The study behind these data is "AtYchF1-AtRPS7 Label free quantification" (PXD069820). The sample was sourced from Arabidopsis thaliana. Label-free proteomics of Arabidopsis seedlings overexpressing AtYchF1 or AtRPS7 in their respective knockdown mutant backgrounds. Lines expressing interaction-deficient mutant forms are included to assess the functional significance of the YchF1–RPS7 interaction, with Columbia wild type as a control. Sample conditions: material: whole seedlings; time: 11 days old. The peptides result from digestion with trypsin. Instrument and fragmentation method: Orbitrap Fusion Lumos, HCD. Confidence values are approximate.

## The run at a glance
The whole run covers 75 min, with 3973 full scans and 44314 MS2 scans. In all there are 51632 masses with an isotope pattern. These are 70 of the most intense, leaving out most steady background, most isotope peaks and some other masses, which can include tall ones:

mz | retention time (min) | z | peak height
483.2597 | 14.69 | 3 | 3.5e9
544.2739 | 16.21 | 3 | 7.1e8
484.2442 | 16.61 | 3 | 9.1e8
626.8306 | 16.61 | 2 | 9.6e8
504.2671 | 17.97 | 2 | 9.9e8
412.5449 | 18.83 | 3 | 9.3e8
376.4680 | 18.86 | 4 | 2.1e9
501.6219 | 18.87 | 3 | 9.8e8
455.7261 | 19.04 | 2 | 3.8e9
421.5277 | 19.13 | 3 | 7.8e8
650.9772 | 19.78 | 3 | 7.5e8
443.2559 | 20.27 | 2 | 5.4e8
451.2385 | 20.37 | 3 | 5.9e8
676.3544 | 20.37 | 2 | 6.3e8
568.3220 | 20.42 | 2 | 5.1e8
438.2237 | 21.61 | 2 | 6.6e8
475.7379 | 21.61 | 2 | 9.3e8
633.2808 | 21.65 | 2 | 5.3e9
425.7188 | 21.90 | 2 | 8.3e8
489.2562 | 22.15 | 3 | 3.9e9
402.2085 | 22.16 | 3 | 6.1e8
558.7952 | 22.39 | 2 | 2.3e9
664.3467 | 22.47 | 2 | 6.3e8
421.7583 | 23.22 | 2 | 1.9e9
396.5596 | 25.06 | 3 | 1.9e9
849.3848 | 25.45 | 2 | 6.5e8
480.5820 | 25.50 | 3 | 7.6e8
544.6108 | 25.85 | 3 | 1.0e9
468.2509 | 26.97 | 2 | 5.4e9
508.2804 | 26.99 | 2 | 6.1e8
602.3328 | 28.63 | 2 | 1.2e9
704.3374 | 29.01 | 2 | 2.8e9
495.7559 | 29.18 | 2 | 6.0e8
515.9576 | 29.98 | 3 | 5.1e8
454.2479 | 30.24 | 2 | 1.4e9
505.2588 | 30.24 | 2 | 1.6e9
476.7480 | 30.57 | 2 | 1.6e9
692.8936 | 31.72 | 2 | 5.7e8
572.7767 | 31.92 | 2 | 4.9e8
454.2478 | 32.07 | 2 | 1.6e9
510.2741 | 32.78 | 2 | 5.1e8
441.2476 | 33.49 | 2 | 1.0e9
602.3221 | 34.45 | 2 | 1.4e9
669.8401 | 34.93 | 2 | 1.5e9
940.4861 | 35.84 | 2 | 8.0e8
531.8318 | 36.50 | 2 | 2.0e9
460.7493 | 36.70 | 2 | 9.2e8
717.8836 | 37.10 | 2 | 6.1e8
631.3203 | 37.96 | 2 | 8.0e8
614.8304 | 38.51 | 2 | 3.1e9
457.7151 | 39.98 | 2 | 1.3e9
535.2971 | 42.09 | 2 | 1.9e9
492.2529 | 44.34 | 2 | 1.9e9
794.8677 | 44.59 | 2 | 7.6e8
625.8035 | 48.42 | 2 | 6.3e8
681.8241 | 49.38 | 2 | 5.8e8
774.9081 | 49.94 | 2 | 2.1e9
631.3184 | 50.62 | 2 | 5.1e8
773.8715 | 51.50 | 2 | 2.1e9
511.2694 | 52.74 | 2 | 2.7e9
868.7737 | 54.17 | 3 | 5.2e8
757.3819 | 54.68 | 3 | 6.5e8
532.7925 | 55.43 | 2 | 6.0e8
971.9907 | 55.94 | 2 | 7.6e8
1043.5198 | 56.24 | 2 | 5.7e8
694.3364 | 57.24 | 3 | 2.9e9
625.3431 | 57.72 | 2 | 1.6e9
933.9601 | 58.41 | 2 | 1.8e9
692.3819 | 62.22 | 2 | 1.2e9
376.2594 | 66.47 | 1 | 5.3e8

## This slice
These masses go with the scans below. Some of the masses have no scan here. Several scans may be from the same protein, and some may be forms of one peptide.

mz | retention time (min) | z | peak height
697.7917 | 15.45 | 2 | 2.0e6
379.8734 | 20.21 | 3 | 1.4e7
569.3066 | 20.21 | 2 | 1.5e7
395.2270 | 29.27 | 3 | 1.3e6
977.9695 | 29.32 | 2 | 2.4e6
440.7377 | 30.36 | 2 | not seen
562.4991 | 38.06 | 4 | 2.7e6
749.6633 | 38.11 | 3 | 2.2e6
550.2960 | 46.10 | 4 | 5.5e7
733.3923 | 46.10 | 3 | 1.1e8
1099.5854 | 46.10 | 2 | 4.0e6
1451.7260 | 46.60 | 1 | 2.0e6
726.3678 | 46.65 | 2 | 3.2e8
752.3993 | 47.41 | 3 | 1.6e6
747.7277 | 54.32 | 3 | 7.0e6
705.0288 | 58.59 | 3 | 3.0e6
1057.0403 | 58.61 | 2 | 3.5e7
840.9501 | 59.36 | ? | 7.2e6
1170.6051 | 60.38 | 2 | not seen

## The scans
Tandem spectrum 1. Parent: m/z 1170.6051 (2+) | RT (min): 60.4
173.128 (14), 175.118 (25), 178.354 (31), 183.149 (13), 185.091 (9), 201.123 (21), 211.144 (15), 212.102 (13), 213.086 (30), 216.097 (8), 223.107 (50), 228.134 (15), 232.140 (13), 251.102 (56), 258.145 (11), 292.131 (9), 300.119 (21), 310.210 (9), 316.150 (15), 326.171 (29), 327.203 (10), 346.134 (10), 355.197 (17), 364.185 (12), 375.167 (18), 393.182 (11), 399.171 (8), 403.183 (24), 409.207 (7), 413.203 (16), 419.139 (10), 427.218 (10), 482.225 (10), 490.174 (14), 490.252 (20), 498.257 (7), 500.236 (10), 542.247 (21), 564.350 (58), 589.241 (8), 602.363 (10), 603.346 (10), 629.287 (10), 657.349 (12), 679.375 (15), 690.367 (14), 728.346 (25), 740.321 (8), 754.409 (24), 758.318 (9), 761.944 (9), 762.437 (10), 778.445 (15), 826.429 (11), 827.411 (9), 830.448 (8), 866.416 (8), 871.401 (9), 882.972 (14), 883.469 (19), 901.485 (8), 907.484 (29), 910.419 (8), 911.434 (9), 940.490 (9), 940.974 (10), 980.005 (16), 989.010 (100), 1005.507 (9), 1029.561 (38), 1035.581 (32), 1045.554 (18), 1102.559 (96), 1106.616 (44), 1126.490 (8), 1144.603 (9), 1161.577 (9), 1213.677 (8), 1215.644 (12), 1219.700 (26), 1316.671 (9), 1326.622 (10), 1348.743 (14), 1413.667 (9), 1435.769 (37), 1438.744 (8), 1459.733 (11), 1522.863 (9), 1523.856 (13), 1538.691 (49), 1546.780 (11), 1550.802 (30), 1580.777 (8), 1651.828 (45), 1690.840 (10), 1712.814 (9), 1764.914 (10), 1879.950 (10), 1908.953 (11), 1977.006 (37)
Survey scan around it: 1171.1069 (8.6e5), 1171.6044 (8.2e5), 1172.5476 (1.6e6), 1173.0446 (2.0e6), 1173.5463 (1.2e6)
Peak annotations:
  175.118 y1
  564.350 y4
  679.375 y5
  778.445 y6
  907.484 y7
  1035.581 y8
  1106.616 y9
  1219.700 y10
  1348.743 y11
  1435.769 y12
  1550.802 y13
  826.429 y14++
  882.972 y15++
  1879.950 y16
  940.490 y16++
  1977.006 y17
  989.010 y17++
  1045.554 y18++
  251.102 b2
  364.185 b3
  980.005 y17-H2O++
  223.107 a2
  326.171 LPD internal
  427.218 PDLT internal
  542.247 PDLTD internal
  883.469 y15++ M+1
Ranked matches: {"SYLPDLTDSELAKEVDYLIR": "secure"}
From: Ribulose bisphosphate carboxylase small subunit 1A, chloroplastic (RBCS-1A, P10795)

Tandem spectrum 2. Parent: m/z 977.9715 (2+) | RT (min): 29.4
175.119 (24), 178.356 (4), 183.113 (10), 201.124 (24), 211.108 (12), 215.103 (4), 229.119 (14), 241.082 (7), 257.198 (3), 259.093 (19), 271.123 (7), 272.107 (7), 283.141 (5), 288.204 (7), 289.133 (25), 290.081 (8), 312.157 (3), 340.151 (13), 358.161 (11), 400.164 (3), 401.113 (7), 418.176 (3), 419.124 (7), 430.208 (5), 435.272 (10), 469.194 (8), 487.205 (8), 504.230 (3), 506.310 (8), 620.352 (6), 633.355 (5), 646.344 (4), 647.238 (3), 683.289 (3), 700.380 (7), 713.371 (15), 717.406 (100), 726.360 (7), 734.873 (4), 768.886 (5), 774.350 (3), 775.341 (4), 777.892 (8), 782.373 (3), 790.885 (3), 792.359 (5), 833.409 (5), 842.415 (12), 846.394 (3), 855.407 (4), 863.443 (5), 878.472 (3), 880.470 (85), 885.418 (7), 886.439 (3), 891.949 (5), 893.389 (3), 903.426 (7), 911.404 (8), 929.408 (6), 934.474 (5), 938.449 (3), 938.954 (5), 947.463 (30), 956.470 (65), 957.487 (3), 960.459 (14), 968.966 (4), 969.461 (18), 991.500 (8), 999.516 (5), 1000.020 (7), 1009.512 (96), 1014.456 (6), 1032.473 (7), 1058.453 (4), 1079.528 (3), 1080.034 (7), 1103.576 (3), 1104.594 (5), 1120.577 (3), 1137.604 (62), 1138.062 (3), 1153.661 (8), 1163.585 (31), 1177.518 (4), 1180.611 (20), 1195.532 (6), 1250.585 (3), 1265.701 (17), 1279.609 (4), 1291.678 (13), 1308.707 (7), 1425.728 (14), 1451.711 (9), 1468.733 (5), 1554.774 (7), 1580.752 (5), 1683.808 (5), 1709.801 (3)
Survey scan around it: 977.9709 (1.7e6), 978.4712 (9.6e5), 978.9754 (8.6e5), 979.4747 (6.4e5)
Peak annotations: none
Ranked matches: unidentified

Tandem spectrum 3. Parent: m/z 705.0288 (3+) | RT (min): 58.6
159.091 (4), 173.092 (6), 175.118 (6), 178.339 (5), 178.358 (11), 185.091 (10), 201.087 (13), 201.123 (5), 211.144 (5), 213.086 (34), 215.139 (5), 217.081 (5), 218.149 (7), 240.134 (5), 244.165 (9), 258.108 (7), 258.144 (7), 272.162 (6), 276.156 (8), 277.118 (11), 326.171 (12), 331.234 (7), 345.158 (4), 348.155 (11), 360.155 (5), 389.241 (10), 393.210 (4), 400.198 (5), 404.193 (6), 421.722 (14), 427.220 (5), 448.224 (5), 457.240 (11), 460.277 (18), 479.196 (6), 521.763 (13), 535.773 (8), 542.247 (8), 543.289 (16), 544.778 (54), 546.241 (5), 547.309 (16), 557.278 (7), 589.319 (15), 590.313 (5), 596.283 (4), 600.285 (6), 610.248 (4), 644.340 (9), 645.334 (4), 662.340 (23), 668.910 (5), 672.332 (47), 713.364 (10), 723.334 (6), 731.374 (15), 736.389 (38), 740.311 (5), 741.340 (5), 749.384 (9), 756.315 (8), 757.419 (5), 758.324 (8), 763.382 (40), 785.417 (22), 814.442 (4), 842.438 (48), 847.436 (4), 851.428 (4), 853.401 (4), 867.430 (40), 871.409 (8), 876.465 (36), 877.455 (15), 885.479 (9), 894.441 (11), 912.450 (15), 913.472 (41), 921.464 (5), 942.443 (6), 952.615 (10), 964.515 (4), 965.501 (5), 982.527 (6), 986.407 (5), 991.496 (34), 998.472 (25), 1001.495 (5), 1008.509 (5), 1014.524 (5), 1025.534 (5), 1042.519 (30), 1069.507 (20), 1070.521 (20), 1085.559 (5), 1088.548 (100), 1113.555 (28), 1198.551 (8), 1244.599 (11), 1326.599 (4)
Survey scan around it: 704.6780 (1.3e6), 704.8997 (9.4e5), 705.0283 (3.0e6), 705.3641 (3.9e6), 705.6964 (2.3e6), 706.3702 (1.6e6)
Peak annotations:
  218.149 y2
  331.234 y3
  460.277 y4
  547.309 y5
  763.382 y7
  876.465 y8
  991.496 y9
  1088.548 y10
  544.778 y10++
  448.224 b3
  749.384 b6
  912.450 b7
  1025.534 b8
  201.123 y2-NH3
  535.773 y10-H2O++
  644.340 b5-H2O
  731.374 b6-H2O
  894.441 b7-H2O
  1008.509 b8-NH3
  326.171 LPD internal
  427.220 PDLT internal
  542.247 PDLTD internal
Ranked matches: {"(carb)-KFETLSYLPDLTDSELAK": "uncertain", "K(carb)FETLSYLPDLTDSELAK": "outside chance"}
These differ only in where the modification sits.
From: Ribulose bisphosphate carboxylase small subunit 1A, chloroplastic (RBCS-1A, P10795), if the peptide is right

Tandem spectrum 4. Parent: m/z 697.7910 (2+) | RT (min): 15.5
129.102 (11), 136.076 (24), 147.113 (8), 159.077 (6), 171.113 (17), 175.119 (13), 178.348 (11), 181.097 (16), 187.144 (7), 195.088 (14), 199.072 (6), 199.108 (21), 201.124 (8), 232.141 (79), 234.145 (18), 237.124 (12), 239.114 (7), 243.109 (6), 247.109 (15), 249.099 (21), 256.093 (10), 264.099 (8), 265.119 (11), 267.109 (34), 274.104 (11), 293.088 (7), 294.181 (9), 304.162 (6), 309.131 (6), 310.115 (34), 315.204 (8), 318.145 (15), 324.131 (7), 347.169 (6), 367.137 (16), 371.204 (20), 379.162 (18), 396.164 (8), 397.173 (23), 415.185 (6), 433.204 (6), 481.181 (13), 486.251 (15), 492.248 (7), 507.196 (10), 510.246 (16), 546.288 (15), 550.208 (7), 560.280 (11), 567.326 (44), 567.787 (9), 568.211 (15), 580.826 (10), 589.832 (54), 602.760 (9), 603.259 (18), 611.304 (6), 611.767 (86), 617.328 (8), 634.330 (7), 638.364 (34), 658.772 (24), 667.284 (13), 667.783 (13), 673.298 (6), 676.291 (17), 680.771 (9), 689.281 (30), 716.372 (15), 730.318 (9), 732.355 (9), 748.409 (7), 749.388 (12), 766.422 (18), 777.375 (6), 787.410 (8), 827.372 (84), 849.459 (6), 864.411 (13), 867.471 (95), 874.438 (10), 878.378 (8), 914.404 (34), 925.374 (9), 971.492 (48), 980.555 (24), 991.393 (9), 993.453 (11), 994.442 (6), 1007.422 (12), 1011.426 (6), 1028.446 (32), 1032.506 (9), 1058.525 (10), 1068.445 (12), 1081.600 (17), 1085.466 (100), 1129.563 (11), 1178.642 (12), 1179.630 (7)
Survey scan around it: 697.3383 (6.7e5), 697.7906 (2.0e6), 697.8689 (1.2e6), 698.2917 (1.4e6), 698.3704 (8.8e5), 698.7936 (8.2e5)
Peak annotations:
  175.119 y1
  232.141 y2
  347.169 y3
  673.298 y5
  730.318 y6
  827.372 y7
  914.404 y8
  1028.446 y9
  1085.466 y10
  611.767 y11++
  310.115 b2
  367.137 b3
  481.181 b4
  568.211 b5
  1011.426 y9-NH3
  1068.445 y10-NH3
  602.760 y11-H2O++
  603.259 y11-NH3++
  550.208 b5-H2O
  324.131 b6-H2O++
  689.281 p-NH3++
  309.131 HGN internal
  318.145 PGY internal
  396.164 HGNS internal
  136.076 imm(Y)
Ranked matches: {"(carb)-EHGNSPGYYDGR": "probable"}
From: Ribulose bisphosphate carboxylase small subunit 1A, chloroplastic (RBCS-1A, P10795)

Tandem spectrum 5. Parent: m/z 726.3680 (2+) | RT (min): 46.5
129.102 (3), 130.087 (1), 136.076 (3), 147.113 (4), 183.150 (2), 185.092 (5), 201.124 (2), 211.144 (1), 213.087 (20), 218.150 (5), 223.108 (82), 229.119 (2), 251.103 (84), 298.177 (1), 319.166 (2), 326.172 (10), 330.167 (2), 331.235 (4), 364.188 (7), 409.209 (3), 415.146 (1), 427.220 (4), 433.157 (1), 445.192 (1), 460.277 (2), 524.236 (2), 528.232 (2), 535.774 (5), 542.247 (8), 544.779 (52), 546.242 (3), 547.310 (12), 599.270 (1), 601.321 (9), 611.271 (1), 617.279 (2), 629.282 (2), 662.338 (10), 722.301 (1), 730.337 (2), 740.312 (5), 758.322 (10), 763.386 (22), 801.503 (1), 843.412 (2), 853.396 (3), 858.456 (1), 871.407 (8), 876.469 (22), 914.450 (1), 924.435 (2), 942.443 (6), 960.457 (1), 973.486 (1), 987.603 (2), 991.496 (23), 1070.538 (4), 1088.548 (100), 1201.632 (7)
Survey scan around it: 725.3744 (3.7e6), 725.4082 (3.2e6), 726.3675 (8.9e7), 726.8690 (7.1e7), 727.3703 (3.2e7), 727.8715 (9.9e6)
Relative to scan 1, this peptide measures about 888.47 Da lighter. Shared peaks include scan 1's b2 and b3. Moved by the same mass: scan 1's y10 to 331.235 (y3 here), y11 to 460.277 (y4 here), y13 to 662.338 (y6 here), y16 to 991.496 (y9 here), y17 to 1088.548 (y10 here).
Peak annotations:
  147.113 y1
  218.150 y2
  331.235 y3
  460.277 y4
  547.310 y5
  662.338 y6
  763.386 y7
  876.469 y8
  991.496 y9
  1088.548 y10
  544.779 y10++
  1201.632 y11
  601.321 y11++
  251.103 b2
  364.188 b3
  129.102 y1-H2O
  130.087 y1-NH3
  201.124 y2-NH3
  858.456 y8-H2O
  973.486 y9-H2O
  1070.538 y10-H2O
  535.774 y10-H2O++
  223.108 a2
  183.150 LP-CO internal
  185.092 PD-CO internal
  211.144 LP internal
  213.087 PD internal
  229.119 DL internal
  326.172 LPD internal
  330.167 DLT internal
  427.220 PDLT internal
  433.157 TDSE internal
  445.192 DLTD internal
  542.247 PDLTD internal
  629.282 PDLTDS internal
  136.076 imm(Y)
Ranked matches: {"SYLPDLTDSELAK": "secure"}
From: Ribulose bisphosphate carboxylase small subunit 1A, chloroplastic (RBCS-1A, P10795)

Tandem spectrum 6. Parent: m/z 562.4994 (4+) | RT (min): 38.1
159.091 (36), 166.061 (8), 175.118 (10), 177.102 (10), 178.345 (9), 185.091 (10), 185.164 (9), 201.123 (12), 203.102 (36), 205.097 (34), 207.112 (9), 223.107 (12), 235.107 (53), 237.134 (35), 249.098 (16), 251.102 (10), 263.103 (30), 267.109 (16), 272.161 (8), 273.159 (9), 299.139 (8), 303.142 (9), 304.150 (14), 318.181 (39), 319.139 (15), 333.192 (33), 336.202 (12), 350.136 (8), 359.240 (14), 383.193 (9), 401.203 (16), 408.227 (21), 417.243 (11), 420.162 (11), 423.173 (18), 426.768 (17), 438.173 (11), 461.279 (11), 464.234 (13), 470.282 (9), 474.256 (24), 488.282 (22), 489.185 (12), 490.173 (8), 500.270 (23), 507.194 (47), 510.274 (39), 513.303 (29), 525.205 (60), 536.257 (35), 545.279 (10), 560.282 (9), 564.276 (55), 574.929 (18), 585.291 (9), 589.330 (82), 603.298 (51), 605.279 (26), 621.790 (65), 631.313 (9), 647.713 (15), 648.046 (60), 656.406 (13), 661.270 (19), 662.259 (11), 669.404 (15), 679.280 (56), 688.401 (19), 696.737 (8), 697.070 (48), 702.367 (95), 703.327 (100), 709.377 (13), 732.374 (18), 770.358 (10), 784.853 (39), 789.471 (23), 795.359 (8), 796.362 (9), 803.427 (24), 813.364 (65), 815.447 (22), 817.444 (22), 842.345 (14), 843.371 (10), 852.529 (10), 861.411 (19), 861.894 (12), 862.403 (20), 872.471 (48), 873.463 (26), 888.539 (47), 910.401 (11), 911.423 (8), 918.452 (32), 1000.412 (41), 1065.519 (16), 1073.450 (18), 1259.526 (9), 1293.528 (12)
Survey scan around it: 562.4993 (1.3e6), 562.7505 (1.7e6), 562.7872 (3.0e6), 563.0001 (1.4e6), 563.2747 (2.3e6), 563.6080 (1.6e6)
Peak annotations:
  333.192 y2
  464.234 y3
  564.276 y8++
  621.790 y9++
  703.327 y10++
  784.853 y11++
  813.364 y12++
  861.894 y13++
  574.929 y13+++
  267.109 b2
  438.173 b4
  525.205 b5
  263.103 b5++
  679.280 b7
  842.345 b8
  249.098 b2-H2O
  420.162 b4-H2O
  507.194 b5-H2O
  661.270 b7-H2O
  662.259 b7-NH3
  159.091 imm(W)
  862.403 y13++ M+1
Ranked matches: {"EHGNSPGYYDGRYWTMWK": "secure"}
From: Ribulose bisphosphate carboxylase small subunit 1A, chloroplastic (RBCS-1A, P10795)
Likely co-fragmented peptide: HNGNISFDDVTEIAR/3 at m/z 563.27, with y1 175.118, y3 359.240, b4 423.173, y4 488.282, b5 536.257, y5 589.330, y6 688.401, b7 770.358, y7 803.427, y8 918.452, b9 1000.412, y9 1065.519

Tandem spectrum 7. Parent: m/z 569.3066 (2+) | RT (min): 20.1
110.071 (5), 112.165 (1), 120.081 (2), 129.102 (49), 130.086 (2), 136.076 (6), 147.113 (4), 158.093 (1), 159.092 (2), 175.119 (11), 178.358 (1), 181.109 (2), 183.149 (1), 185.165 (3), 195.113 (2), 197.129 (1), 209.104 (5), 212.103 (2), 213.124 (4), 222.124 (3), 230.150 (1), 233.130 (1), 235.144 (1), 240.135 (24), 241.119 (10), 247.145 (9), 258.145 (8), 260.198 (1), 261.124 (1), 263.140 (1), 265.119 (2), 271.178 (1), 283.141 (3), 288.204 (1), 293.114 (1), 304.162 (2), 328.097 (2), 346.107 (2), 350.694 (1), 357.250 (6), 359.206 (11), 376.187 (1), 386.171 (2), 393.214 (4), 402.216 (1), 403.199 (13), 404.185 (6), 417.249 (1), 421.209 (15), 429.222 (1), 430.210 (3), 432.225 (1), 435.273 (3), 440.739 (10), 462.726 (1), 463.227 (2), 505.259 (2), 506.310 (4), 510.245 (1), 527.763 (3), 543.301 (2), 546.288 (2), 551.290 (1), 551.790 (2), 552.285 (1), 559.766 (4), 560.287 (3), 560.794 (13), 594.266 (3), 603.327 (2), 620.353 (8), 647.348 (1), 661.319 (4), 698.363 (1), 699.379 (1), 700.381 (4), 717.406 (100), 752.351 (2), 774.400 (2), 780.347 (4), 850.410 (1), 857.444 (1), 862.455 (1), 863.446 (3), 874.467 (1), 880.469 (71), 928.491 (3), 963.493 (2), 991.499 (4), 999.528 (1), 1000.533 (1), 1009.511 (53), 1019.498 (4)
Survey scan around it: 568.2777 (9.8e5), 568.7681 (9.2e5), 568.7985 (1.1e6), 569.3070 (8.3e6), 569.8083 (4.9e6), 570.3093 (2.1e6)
Peak annotations:
  175.119 y1
  288.204 y2
  435.273 y3
  506.310 y4
  620.353 y5
  717.406 y6
  359.206 y6++
  880.469 y7
  440.739 y7++
  1009.511 y8
  505.259 y8++
  258.145 b2
  421.209 b3
  850.410 b7
  963.493 b8
  158.093 y1-NH3
  271.178 y2-NH3
  603.327 y5-NH3
  700.381 y6-NH3
  350.694 y6-NH3++
  863.446 y7-NH3
  432.225 y7-NH3++
  991.499 y8-H2O
  240.135 b2-H2O
  241.119 b2-NH3
  403.199 b3-H2O
  404.185 b3-NH3
  230.150 a2
  393.214 a3
  560.794 p-NH3++
  212.103 PN internal
  233.130 YP-CO internal
  261.124 YP internal
  265.119 EY-CO internal
  283.141 PNA internal
  293.114 EY internal
  430.210 PNAF internal
  120.081 imm(F)
  136.076 imm(Y)
Ranked matches: {"KEYPNAFIR": "secure"}
From: Ribulose bisphosphate carboxylase small subunit 1A, chloroplastic (RBCS-1A, P10795)

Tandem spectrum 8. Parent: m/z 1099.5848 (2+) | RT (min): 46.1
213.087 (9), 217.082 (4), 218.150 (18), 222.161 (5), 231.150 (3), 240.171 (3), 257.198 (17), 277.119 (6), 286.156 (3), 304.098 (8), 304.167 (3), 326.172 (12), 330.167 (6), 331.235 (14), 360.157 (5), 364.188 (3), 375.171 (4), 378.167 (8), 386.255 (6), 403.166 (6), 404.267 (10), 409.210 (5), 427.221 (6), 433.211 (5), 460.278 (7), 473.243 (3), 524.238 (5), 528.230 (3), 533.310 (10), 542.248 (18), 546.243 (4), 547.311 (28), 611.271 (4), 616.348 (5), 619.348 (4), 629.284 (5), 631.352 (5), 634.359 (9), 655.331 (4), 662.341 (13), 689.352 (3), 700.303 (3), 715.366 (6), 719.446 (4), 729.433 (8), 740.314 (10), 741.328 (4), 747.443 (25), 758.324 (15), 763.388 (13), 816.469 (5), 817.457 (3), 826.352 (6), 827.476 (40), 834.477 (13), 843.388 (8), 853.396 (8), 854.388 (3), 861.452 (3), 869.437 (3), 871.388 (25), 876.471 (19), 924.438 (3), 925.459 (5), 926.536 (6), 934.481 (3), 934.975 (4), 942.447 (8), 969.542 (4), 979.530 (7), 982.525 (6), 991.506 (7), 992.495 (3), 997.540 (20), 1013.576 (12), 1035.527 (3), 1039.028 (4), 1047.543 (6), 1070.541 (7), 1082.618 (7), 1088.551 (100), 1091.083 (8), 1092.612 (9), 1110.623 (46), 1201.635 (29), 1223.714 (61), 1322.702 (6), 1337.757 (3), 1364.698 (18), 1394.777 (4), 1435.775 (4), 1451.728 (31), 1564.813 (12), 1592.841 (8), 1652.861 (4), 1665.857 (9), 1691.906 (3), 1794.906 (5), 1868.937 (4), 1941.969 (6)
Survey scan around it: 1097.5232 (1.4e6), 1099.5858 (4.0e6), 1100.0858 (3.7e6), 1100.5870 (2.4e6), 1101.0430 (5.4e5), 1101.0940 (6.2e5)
Compared with scan 5, the neutral mass is about 746.43 Da heavier. Recurring here: that scan's y4, y5, y6, y7, y8, y9, y10 and y11. Moved by the same mass: scan 5's b2 to 997.540 (b8 here), b3 to 1110.623 (b9 here).
Peak annotations:
  218.150 y2
  331.235 y3
  460.278 y4
  547.311 y5
  662.341 y6
  763.388 y7
  876.471 y8
  991.506 y9
  1088.551 y10
  1201.635 y11
  1364.698 y12
  1451.728 y13
  1564.813 y14
  1665.857 y15
  1794.906 y16
  1941.969 y17
  257.198 b2
  404.267 b3
  533.310 b4
  634.359 b5
  747.443 b6
  834.477 b7
  997.540 b8
  1110.623 b9
  1322.702 b11
  934.481 b16++
  1070.541 y10-H2O
  240.171 b2-NH3
  386.255 b3-H2O
  616.348 b5-H2O
  729.433 b6-H2O
  816.469 b7-H2O
  979.530 b8-H2O
  1092.612 b9-H2O
  925.459 b16-H2O++
  719.446 a6
  969.542 a8
  1091.083 p-NH3++
  213.087 PD internal
  217.082 TD internal
  277.119 FE internal
  326.172 LPD internal
  330.167 DLT internal
  360.157 FET-H2O internal
  364.188 LSY internal
  378.167 FET internal
  427.221 PDLT internal
  542.248 PDLTD internal
  629.284 PDLTDS internal
  934.975 b16++ M+1
Ranked matches: {"KKFETLSYLPDLTDSELAK": "secure"}
From: Ribulose bisphosphate carboxylase small subunit 1A, chloroplastic (RBCS-1A, P10795)

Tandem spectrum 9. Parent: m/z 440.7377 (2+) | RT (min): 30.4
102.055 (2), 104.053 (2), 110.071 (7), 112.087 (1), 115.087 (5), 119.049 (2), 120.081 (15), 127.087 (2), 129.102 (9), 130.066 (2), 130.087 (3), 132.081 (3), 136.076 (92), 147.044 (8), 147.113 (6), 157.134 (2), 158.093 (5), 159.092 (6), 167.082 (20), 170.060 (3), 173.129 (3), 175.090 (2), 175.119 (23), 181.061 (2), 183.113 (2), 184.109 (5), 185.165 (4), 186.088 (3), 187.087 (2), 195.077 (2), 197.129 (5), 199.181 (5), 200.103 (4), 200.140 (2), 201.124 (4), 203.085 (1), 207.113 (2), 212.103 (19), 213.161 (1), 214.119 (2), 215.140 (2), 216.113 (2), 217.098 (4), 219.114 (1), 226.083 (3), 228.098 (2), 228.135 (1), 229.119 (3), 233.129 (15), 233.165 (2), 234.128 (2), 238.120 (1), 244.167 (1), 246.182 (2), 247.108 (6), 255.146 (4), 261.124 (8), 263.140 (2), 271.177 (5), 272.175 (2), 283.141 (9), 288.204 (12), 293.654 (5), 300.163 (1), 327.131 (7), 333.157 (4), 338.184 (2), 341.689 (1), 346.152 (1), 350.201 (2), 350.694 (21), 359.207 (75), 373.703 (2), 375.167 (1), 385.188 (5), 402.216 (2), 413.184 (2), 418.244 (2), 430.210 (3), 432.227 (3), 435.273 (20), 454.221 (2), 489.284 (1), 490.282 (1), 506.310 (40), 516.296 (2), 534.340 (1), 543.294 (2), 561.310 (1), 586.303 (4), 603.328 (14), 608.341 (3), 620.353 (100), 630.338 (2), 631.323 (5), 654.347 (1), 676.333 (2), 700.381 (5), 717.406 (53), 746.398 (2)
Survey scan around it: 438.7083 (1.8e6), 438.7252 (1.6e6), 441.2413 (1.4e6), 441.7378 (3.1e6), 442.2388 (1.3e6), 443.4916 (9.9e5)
Against scan 7, this peptide measures about 257.14 Da lighter. Recurring here: that scan's y1, y2, y3, y4, y5, y6 and y6++.
Peak annotations:
  175.119 y1
  288.204 y2
  435.273 y3
  506.310 y4
  620.353 y5
  717.406 y6
  359.207 y6++
  261.124 b2
  375.167 b3
  158.093 y1-NH3
  271.177 y2-NH3
  418.244 y3-NH3
  489.284 y4-NH3
  603.328 y5-NH3
  700.381 y6-NH3
  350.694 y6-NH3++
  233.129 a2
  432.227 p-NH3++
  184.109 PN-CO internal
  186.088 NA internal
  212.103 PN internal
  219.114 AF internal
  283.141 PNA internal
  333.157 NAF internal
  430.210 PNAF internal
  543.294 PNAFI internal
  112.087 imm(R-NH3)
  120.081 imm(F)
  136.076 imm(Y)
Ranked matches: {"YPNAFIR": "secure"}
From: Ribulose bisphosphate carboxylase small subunit 1A, chloroplastic (RBCS-1A, P10795)

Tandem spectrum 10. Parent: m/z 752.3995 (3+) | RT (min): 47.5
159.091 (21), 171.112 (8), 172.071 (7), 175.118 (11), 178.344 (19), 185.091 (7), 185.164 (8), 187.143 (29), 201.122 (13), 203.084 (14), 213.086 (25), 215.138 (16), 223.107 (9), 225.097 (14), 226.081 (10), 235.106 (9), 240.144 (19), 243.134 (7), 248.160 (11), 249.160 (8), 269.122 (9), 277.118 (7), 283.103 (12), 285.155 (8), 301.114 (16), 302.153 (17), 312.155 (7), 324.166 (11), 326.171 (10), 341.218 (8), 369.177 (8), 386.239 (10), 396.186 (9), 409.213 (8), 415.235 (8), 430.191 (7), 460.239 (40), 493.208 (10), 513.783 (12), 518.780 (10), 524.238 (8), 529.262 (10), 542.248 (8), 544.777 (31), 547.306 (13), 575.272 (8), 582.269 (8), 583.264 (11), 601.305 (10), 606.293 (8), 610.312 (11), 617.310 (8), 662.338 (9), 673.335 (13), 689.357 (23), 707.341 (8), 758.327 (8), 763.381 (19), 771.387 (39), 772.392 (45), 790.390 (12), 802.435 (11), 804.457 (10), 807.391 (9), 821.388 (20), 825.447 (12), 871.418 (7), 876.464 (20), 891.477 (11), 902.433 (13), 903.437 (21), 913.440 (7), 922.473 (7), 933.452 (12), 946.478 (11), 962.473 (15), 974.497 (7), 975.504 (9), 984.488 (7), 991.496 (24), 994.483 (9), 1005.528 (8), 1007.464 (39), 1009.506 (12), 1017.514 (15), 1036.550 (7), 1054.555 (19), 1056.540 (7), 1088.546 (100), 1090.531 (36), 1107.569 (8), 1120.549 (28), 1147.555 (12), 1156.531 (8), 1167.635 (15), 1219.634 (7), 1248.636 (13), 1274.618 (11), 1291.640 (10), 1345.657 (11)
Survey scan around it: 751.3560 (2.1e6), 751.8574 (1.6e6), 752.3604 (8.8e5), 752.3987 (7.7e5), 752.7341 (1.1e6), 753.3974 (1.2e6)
Peak annotations:
  547.306 y5
  662.338 y6
  763.381 y7
  876.464 y8
  991.496 y9
  1088.546 y10
  544.777 y10++
  804.457 b6
  891.477 b7
  1054.555 b8
  1167.635 b9
  201.122 y2-NH3
  1036.550 b8-H2O
  518.780 b8-H2O++
  326.171 LPD internal
Ranked matches: {"KKFE(cam)TLSYLPDLTDSELAK": "outside chance", "(cam)-KKFETLSYLPDLTDSELAK": "outside chance", "KK(cam)FETLSYLPDLTDSELAK": "outside chance", "K(cam)KFETLSYLPDLTDSELAK": "outside chance"}
These differ only in where the modification sits.
From: Ribulose bisphosphate carboxylase small subunit 1A, chloroplastic (RBCS-1A, P10795), if the peptide is right

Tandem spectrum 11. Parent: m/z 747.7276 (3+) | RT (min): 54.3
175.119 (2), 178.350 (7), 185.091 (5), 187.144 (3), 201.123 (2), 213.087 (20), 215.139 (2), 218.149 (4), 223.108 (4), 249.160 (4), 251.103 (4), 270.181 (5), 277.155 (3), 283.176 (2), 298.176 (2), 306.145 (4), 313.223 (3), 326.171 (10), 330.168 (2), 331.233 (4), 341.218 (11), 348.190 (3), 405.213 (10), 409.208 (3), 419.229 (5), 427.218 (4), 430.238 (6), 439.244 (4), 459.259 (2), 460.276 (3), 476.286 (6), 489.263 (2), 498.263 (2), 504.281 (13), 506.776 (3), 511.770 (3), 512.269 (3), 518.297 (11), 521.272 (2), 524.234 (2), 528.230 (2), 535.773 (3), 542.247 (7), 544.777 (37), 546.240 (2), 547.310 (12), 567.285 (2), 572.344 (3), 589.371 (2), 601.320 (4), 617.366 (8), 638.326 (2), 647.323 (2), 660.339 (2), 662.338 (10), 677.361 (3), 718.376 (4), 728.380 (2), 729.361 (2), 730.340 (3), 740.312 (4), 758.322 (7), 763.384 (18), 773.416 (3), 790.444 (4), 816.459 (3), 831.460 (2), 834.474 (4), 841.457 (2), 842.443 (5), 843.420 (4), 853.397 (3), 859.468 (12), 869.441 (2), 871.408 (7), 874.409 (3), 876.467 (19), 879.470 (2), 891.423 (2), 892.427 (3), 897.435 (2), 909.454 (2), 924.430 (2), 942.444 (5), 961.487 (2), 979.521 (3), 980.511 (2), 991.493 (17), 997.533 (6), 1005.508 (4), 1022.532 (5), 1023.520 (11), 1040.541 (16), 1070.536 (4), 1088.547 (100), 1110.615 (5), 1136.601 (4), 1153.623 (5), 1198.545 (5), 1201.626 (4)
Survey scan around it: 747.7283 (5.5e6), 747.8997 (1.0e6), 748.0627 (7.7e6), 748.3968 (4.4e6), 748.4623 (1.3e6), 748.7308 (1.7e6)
Peak annotations:
  218.149 y2
  331.233 y3
  460.276 y4
  547.310 y5
  662.338 y6
  763.384 y7
  876.467 y8
  991.493 y9
  1088.547 y10
  544.777 y10++
  1201.626 y11
  601.320 y11++
  677.361 b5
  790.444 b6
  439.244 b7++
  1040.541 b8
  1153.623 b9
  201.123 y2-NH3
  313.223 y3-H2O
  1070.536 y10-H2O
  535.773 y10-H2O++
  283.176 b2-NH3
  660.339 b5-NH3
  773.416 b6-NH3
  859.468 b7-H2O
  1022.532 b8-H2O
  1023.520 b8-NH3
  511.770 b8-H2O++
  1136.601 b9-NH3
  185.091 PD-CO internal
  187.144 TL-CO internal
  213.087 PD internal
  215.139 TL internal
  223.108 SY-CO internal
  249.160 YL-CO internal
  251.103 SY internal
  277.155 YL internal
  326.171 LPD internal
  330.168 DLT internal
  427.218 PDLT internal
  542.247 PDLTD internal
  512.269 b8-H2O++ M+1
Ranked matches: {"KK(carb)FETLSYLPDLTDSELAK": "uncertain", "(carb)-KKFETLSYLPDLTDSELAK": "outside chance"}
These differ only in where the modification sits.
From: Ribulose bisphosphate carboxylase small subunit 1A, chloroplastic (RBCS-1A, P10795)

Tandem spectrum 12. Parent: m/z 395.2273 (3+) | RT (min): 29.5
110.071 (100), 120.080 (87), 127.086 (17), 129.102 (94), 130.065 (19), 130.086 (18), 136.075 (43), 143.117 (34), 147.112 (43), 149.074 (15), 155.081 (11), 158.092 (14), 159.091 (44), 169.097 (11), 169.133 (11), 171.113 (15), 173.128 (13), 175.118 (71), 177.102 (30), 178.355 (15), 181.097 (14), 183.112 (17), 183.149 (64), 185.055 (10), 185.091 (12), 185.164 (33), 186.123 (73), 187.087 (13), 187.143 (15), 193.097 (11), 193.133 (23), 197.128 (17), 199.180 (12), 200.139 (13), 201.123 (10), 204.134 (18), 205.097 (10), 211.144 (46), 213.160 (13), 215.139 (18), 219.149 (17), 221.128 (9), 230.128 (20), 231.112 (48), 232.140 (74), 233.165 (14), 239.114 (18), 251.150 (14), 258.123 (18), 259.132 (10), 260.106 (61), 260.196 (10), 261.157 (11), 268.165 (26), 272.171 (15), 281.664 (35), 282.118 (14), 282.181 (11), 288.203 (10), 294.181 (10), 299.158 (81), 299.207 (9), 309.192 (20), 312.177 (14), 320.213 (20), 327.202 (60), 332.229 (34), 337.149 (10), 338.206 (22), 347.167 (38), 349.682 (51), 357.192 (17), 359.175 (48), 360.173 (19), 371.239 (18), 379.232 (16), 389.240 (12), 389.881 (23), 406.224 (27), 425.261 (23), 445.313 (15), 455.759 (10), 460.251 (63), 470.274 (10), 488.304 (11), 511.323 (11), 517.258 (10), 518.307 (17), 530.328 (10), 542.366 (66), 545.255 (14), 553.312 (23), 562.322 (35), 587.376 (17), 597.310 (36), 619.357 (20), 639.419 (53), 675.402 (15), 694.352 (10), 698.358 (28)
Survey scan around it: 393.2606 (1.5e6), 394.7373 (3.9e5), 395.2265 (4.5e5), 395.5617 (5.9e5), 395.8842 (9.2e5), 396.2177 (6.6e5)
Peak annotations:
  147.112 y1
  332.229 y3
  445.313 y4
  542.366 y5
  639.419 y6
  320.213 y6++
  260.106 b2
  359.175 b3
  545.255 b4
  129.102 y1-H2O
  130.086 y1-NH3
  518.307 y9-NH3++
  517.258 a4
  159.091 imm(W)
Ranked matches: {"MQVWPPIGKK": "secure"}
From: Ribulose bisphosphate carboxylase small subunit 1A, chloroplastic (RBCS-1A, P10795)

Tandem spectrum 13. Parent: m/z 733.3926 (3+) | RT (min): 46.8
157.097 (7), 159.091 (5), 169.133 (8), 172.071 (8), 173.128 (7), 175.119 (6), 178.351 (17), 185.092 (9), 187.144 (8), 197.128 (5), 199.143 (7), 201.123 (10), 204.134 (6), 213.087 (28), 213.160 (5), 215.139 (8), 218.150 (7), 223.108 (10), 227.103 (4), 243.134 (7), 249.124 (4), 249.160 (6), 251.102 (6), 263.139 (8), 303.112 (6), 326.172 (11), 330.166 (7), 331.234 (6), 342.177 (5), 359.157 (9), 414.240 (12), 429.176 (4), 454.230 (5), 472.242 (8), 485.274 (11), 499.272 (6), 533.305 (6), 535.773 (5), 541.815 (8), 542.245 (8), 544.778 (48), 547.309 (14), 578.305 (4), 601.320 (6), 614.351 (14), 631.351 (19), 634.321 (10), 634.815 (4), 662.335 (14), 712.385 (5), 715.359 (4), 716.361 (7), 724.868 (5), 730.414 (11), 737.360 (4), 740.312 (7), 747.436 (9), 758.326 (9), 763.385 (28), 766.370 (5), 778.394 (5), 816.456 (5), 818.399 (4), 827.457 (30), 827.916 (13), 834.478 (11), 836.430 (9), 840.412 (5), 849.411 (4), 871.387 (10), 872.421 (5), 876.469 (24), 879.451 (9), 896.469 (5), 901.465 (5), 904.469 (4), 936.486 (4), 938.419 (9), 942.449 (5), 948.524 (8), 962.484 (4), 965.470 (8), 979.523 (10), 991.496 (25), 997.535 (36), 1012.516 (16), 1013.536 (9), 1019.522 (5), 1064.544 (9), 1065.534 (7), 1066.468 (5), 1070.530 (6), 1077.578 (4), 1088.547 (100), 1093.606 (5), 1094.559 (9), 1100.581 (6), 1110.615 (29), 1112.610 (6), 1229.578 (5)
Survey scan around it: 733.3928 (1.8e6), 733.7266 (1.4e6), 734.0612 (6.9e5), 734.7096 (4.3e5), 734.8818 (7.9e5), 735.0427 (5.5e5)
The same neutral mass as scan 8, at another charge. The peaks in common include scan 8's y2, y3, y5, y6, y7, y8, y9 and y10.
Peak annotations:
  218.150 y2
  331.234 y3
  547.309 y5
  662.335 y6
  763.385 y7
  876.469 y8
  991.496 y9
  1088.547 y10
  544.778 y10++
  601.320 y11++
  533.305 b4
  747.436 b6
  834.478 b7
  997.535 b8
  499.272 b8++
  1110.615 b9
  201.123 y2-NH3
  1070.530 y10-H2O
  535.773 y10-H2O++
  962.484 y17-H2O++
  730.414 b6-NH3
  816.456 b7-H2O
  979.523 b8-H2O
  185.092 PD-CO internal
  187.144 TL-CO internal
  197.128 TL-H2O internal
  213.087 PD internal
  215.139 TL internal
  223.108 SY-CO internal
  243.134 EL internal
  251.102 SY internal
  326.172 LPD internal
  330.166 DLT internal
  542.245 PDLTD internal
Ranked matches: {"KKFETLSYLPDLTDSELAK": "secure"}
From: Ribulose bisphosphate carboxylase small subunit 1A, chloroplastic (RBCS-1A, P10795)

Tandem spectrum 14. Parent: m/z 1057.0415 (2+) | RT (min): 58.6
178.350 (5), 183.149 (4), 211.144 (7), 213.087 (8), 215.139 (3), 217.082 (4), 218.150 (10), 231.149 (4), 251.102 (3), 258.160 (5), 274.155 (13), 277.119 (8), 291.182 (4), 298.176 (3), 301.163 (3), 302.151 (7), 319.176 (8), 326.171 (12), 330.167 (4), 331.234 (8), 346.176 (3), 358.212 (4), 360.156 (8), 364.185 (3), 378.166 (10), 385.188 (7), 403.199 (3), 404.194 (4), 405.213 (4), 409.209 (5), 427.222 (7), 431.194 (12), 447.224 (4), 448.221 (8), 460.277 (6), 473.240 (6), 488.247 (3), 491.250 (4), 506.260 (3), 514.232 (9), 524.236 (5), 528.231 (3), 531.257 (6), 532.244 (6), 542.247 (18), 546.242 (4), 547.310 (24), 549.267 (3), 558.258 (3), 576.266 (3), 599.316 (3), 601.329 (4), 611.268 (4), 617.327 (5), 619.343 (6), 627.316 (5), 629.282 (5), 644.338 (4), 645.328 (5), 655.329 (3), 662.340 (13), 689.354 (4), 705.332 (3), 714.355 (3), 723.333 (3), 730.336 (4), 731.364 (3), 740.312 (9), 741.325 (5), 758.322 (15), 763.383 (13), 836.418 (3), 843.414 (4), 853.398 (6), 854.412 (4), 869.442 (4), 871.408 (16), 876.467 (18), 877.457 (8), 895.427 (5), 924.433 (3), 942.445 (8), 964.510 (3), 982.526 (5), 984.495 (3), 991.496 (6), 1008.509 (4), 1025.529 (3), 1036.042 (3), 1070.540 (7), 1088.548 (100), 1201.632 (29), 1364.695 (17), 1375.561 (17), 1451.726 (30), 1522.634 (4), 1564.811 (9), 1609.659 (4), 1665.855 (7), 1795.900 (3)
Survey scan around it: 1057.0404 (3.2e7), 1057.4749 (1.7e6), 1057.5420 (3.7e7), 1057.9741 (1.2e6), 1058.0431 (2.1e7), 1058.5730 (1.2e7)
Peak annotations:
  218.150 y2
  331.234 y3
  460.277 y4
  547.310 y5
  763.383 y7
  876.467 y8
  991.496 y9
  1088.548 y10
  1201.632 y11
  1364.695 y12
  1564.811 y14
  1665.855 y15
  319.176 b2
  448.221 b3
  549.267 b4
  1025.529 b8
  1070.540 y10-H2O
  301.163 b2-H2O
  302.151 b2-NH3
  431.194 b3-NH3
  531.257 b4-H2O
  532.244 b4-NH3
  644.338 b5-H2O
  645.328 b5-NH3
  895.427 b7-NH3
  1008.509 b8-NH3
  291.182 a2
  183.149 LP-CO internal
  211.144 LP internal
  213.087 PD internal
  215.139 TL internal
  217.082 TD internal
  251.102 SY internal
  277.119 FE internal
  326.171 LPD internal
  330.167 DLT internal
  346.176 LSY-H2O internal
  360.156 FET-H2O internal
  364.185 LSY internal
  378.166 FET internal
  427.222 PDLT internal
  491.250 FETL internal
  542.247 PDLTD internal
  629.282 PDLTDS internal
Ranked matches: {"(carb)-KFETLSYLPDLTDSELAK": "uncertain", "K(carb)FETLSYLPDLTDSELAK": "uncertain"}
These differ only in where the modification sits.
From: Ribulose bisphosphate carboxylase small subunit 1A, chloroplastic (RBCS-1A, P10795)

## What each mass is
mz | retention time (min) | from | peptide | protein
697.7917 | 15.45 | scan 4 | (carb)-EHGNSPGYYDGR | RBCS-1A
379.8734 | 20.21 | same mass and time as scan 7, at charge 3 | KEYPNAFIR | RBCS-1A
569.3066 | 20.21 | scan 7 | KEYPNAFIR | RBCS-1A
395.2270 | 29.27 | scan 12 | MQVWPPIGKK | RBCS-1A
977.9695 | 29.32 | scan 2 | unknown | -
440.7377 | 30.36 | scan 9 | YPNAFIR | RBCS-1A
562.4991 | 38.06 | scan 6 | EHGNSPGYYDGRYWTMWK | RBCS-1A
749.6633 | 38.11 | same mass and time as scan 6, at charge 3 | EHGNSPGYYDGRYWTMWK | RBCS-1A
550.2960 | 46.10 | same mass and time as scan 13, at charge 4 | KKFETLSYLPDLTDSELAK | RBCS-1A
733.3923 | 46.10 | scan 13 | KKFETLSYLPDLTDSELAK | RBCS-1A
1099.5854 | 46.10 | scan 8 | KKFETLSYLPDLTDSELAK | RBCS-1A
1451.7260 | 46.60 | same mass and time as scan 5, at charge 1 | SYLPDLTDSELAK | RBCS-1A
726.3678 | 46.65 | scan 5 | SYLPDLTDSELAK | RBCS-1A
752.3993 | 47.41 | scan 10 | KKFE(cam)TLSYLPDLTDSELAK (only a guess) | RBCS-1A, if the peptide is right
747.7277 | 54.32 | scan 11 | KK(carb)FETLSYLPDLTDSELAK (site uncertain) | RBCS-1A
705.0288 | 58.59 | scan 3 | (carb)-KFETLSYLPDLTDSELAK (only a guess) | RBCS-1A, if the peptide is right
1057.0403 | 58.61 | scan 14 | (carb)-KFETLSYLPDLTDSELAK (site uncertain) | RBCS-1A
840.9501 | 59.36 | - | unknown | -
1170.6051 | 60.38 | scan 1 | SYLPDLTDSELAKEVDYLIR | RBCS-1A

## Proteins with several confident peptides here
- Scans 1, 4, 5, 6, 7, 8, 9, 11, 12, 13 and 14: 9 peptides of Ribulose bisphosphate carboxylase small subunit 1A, chloroplastic (RBCS-1A, P10795). These scans cover residues 56-90, 109-126 and 147-155 of its 180 residues. Scans 3 and 10 may belong here too.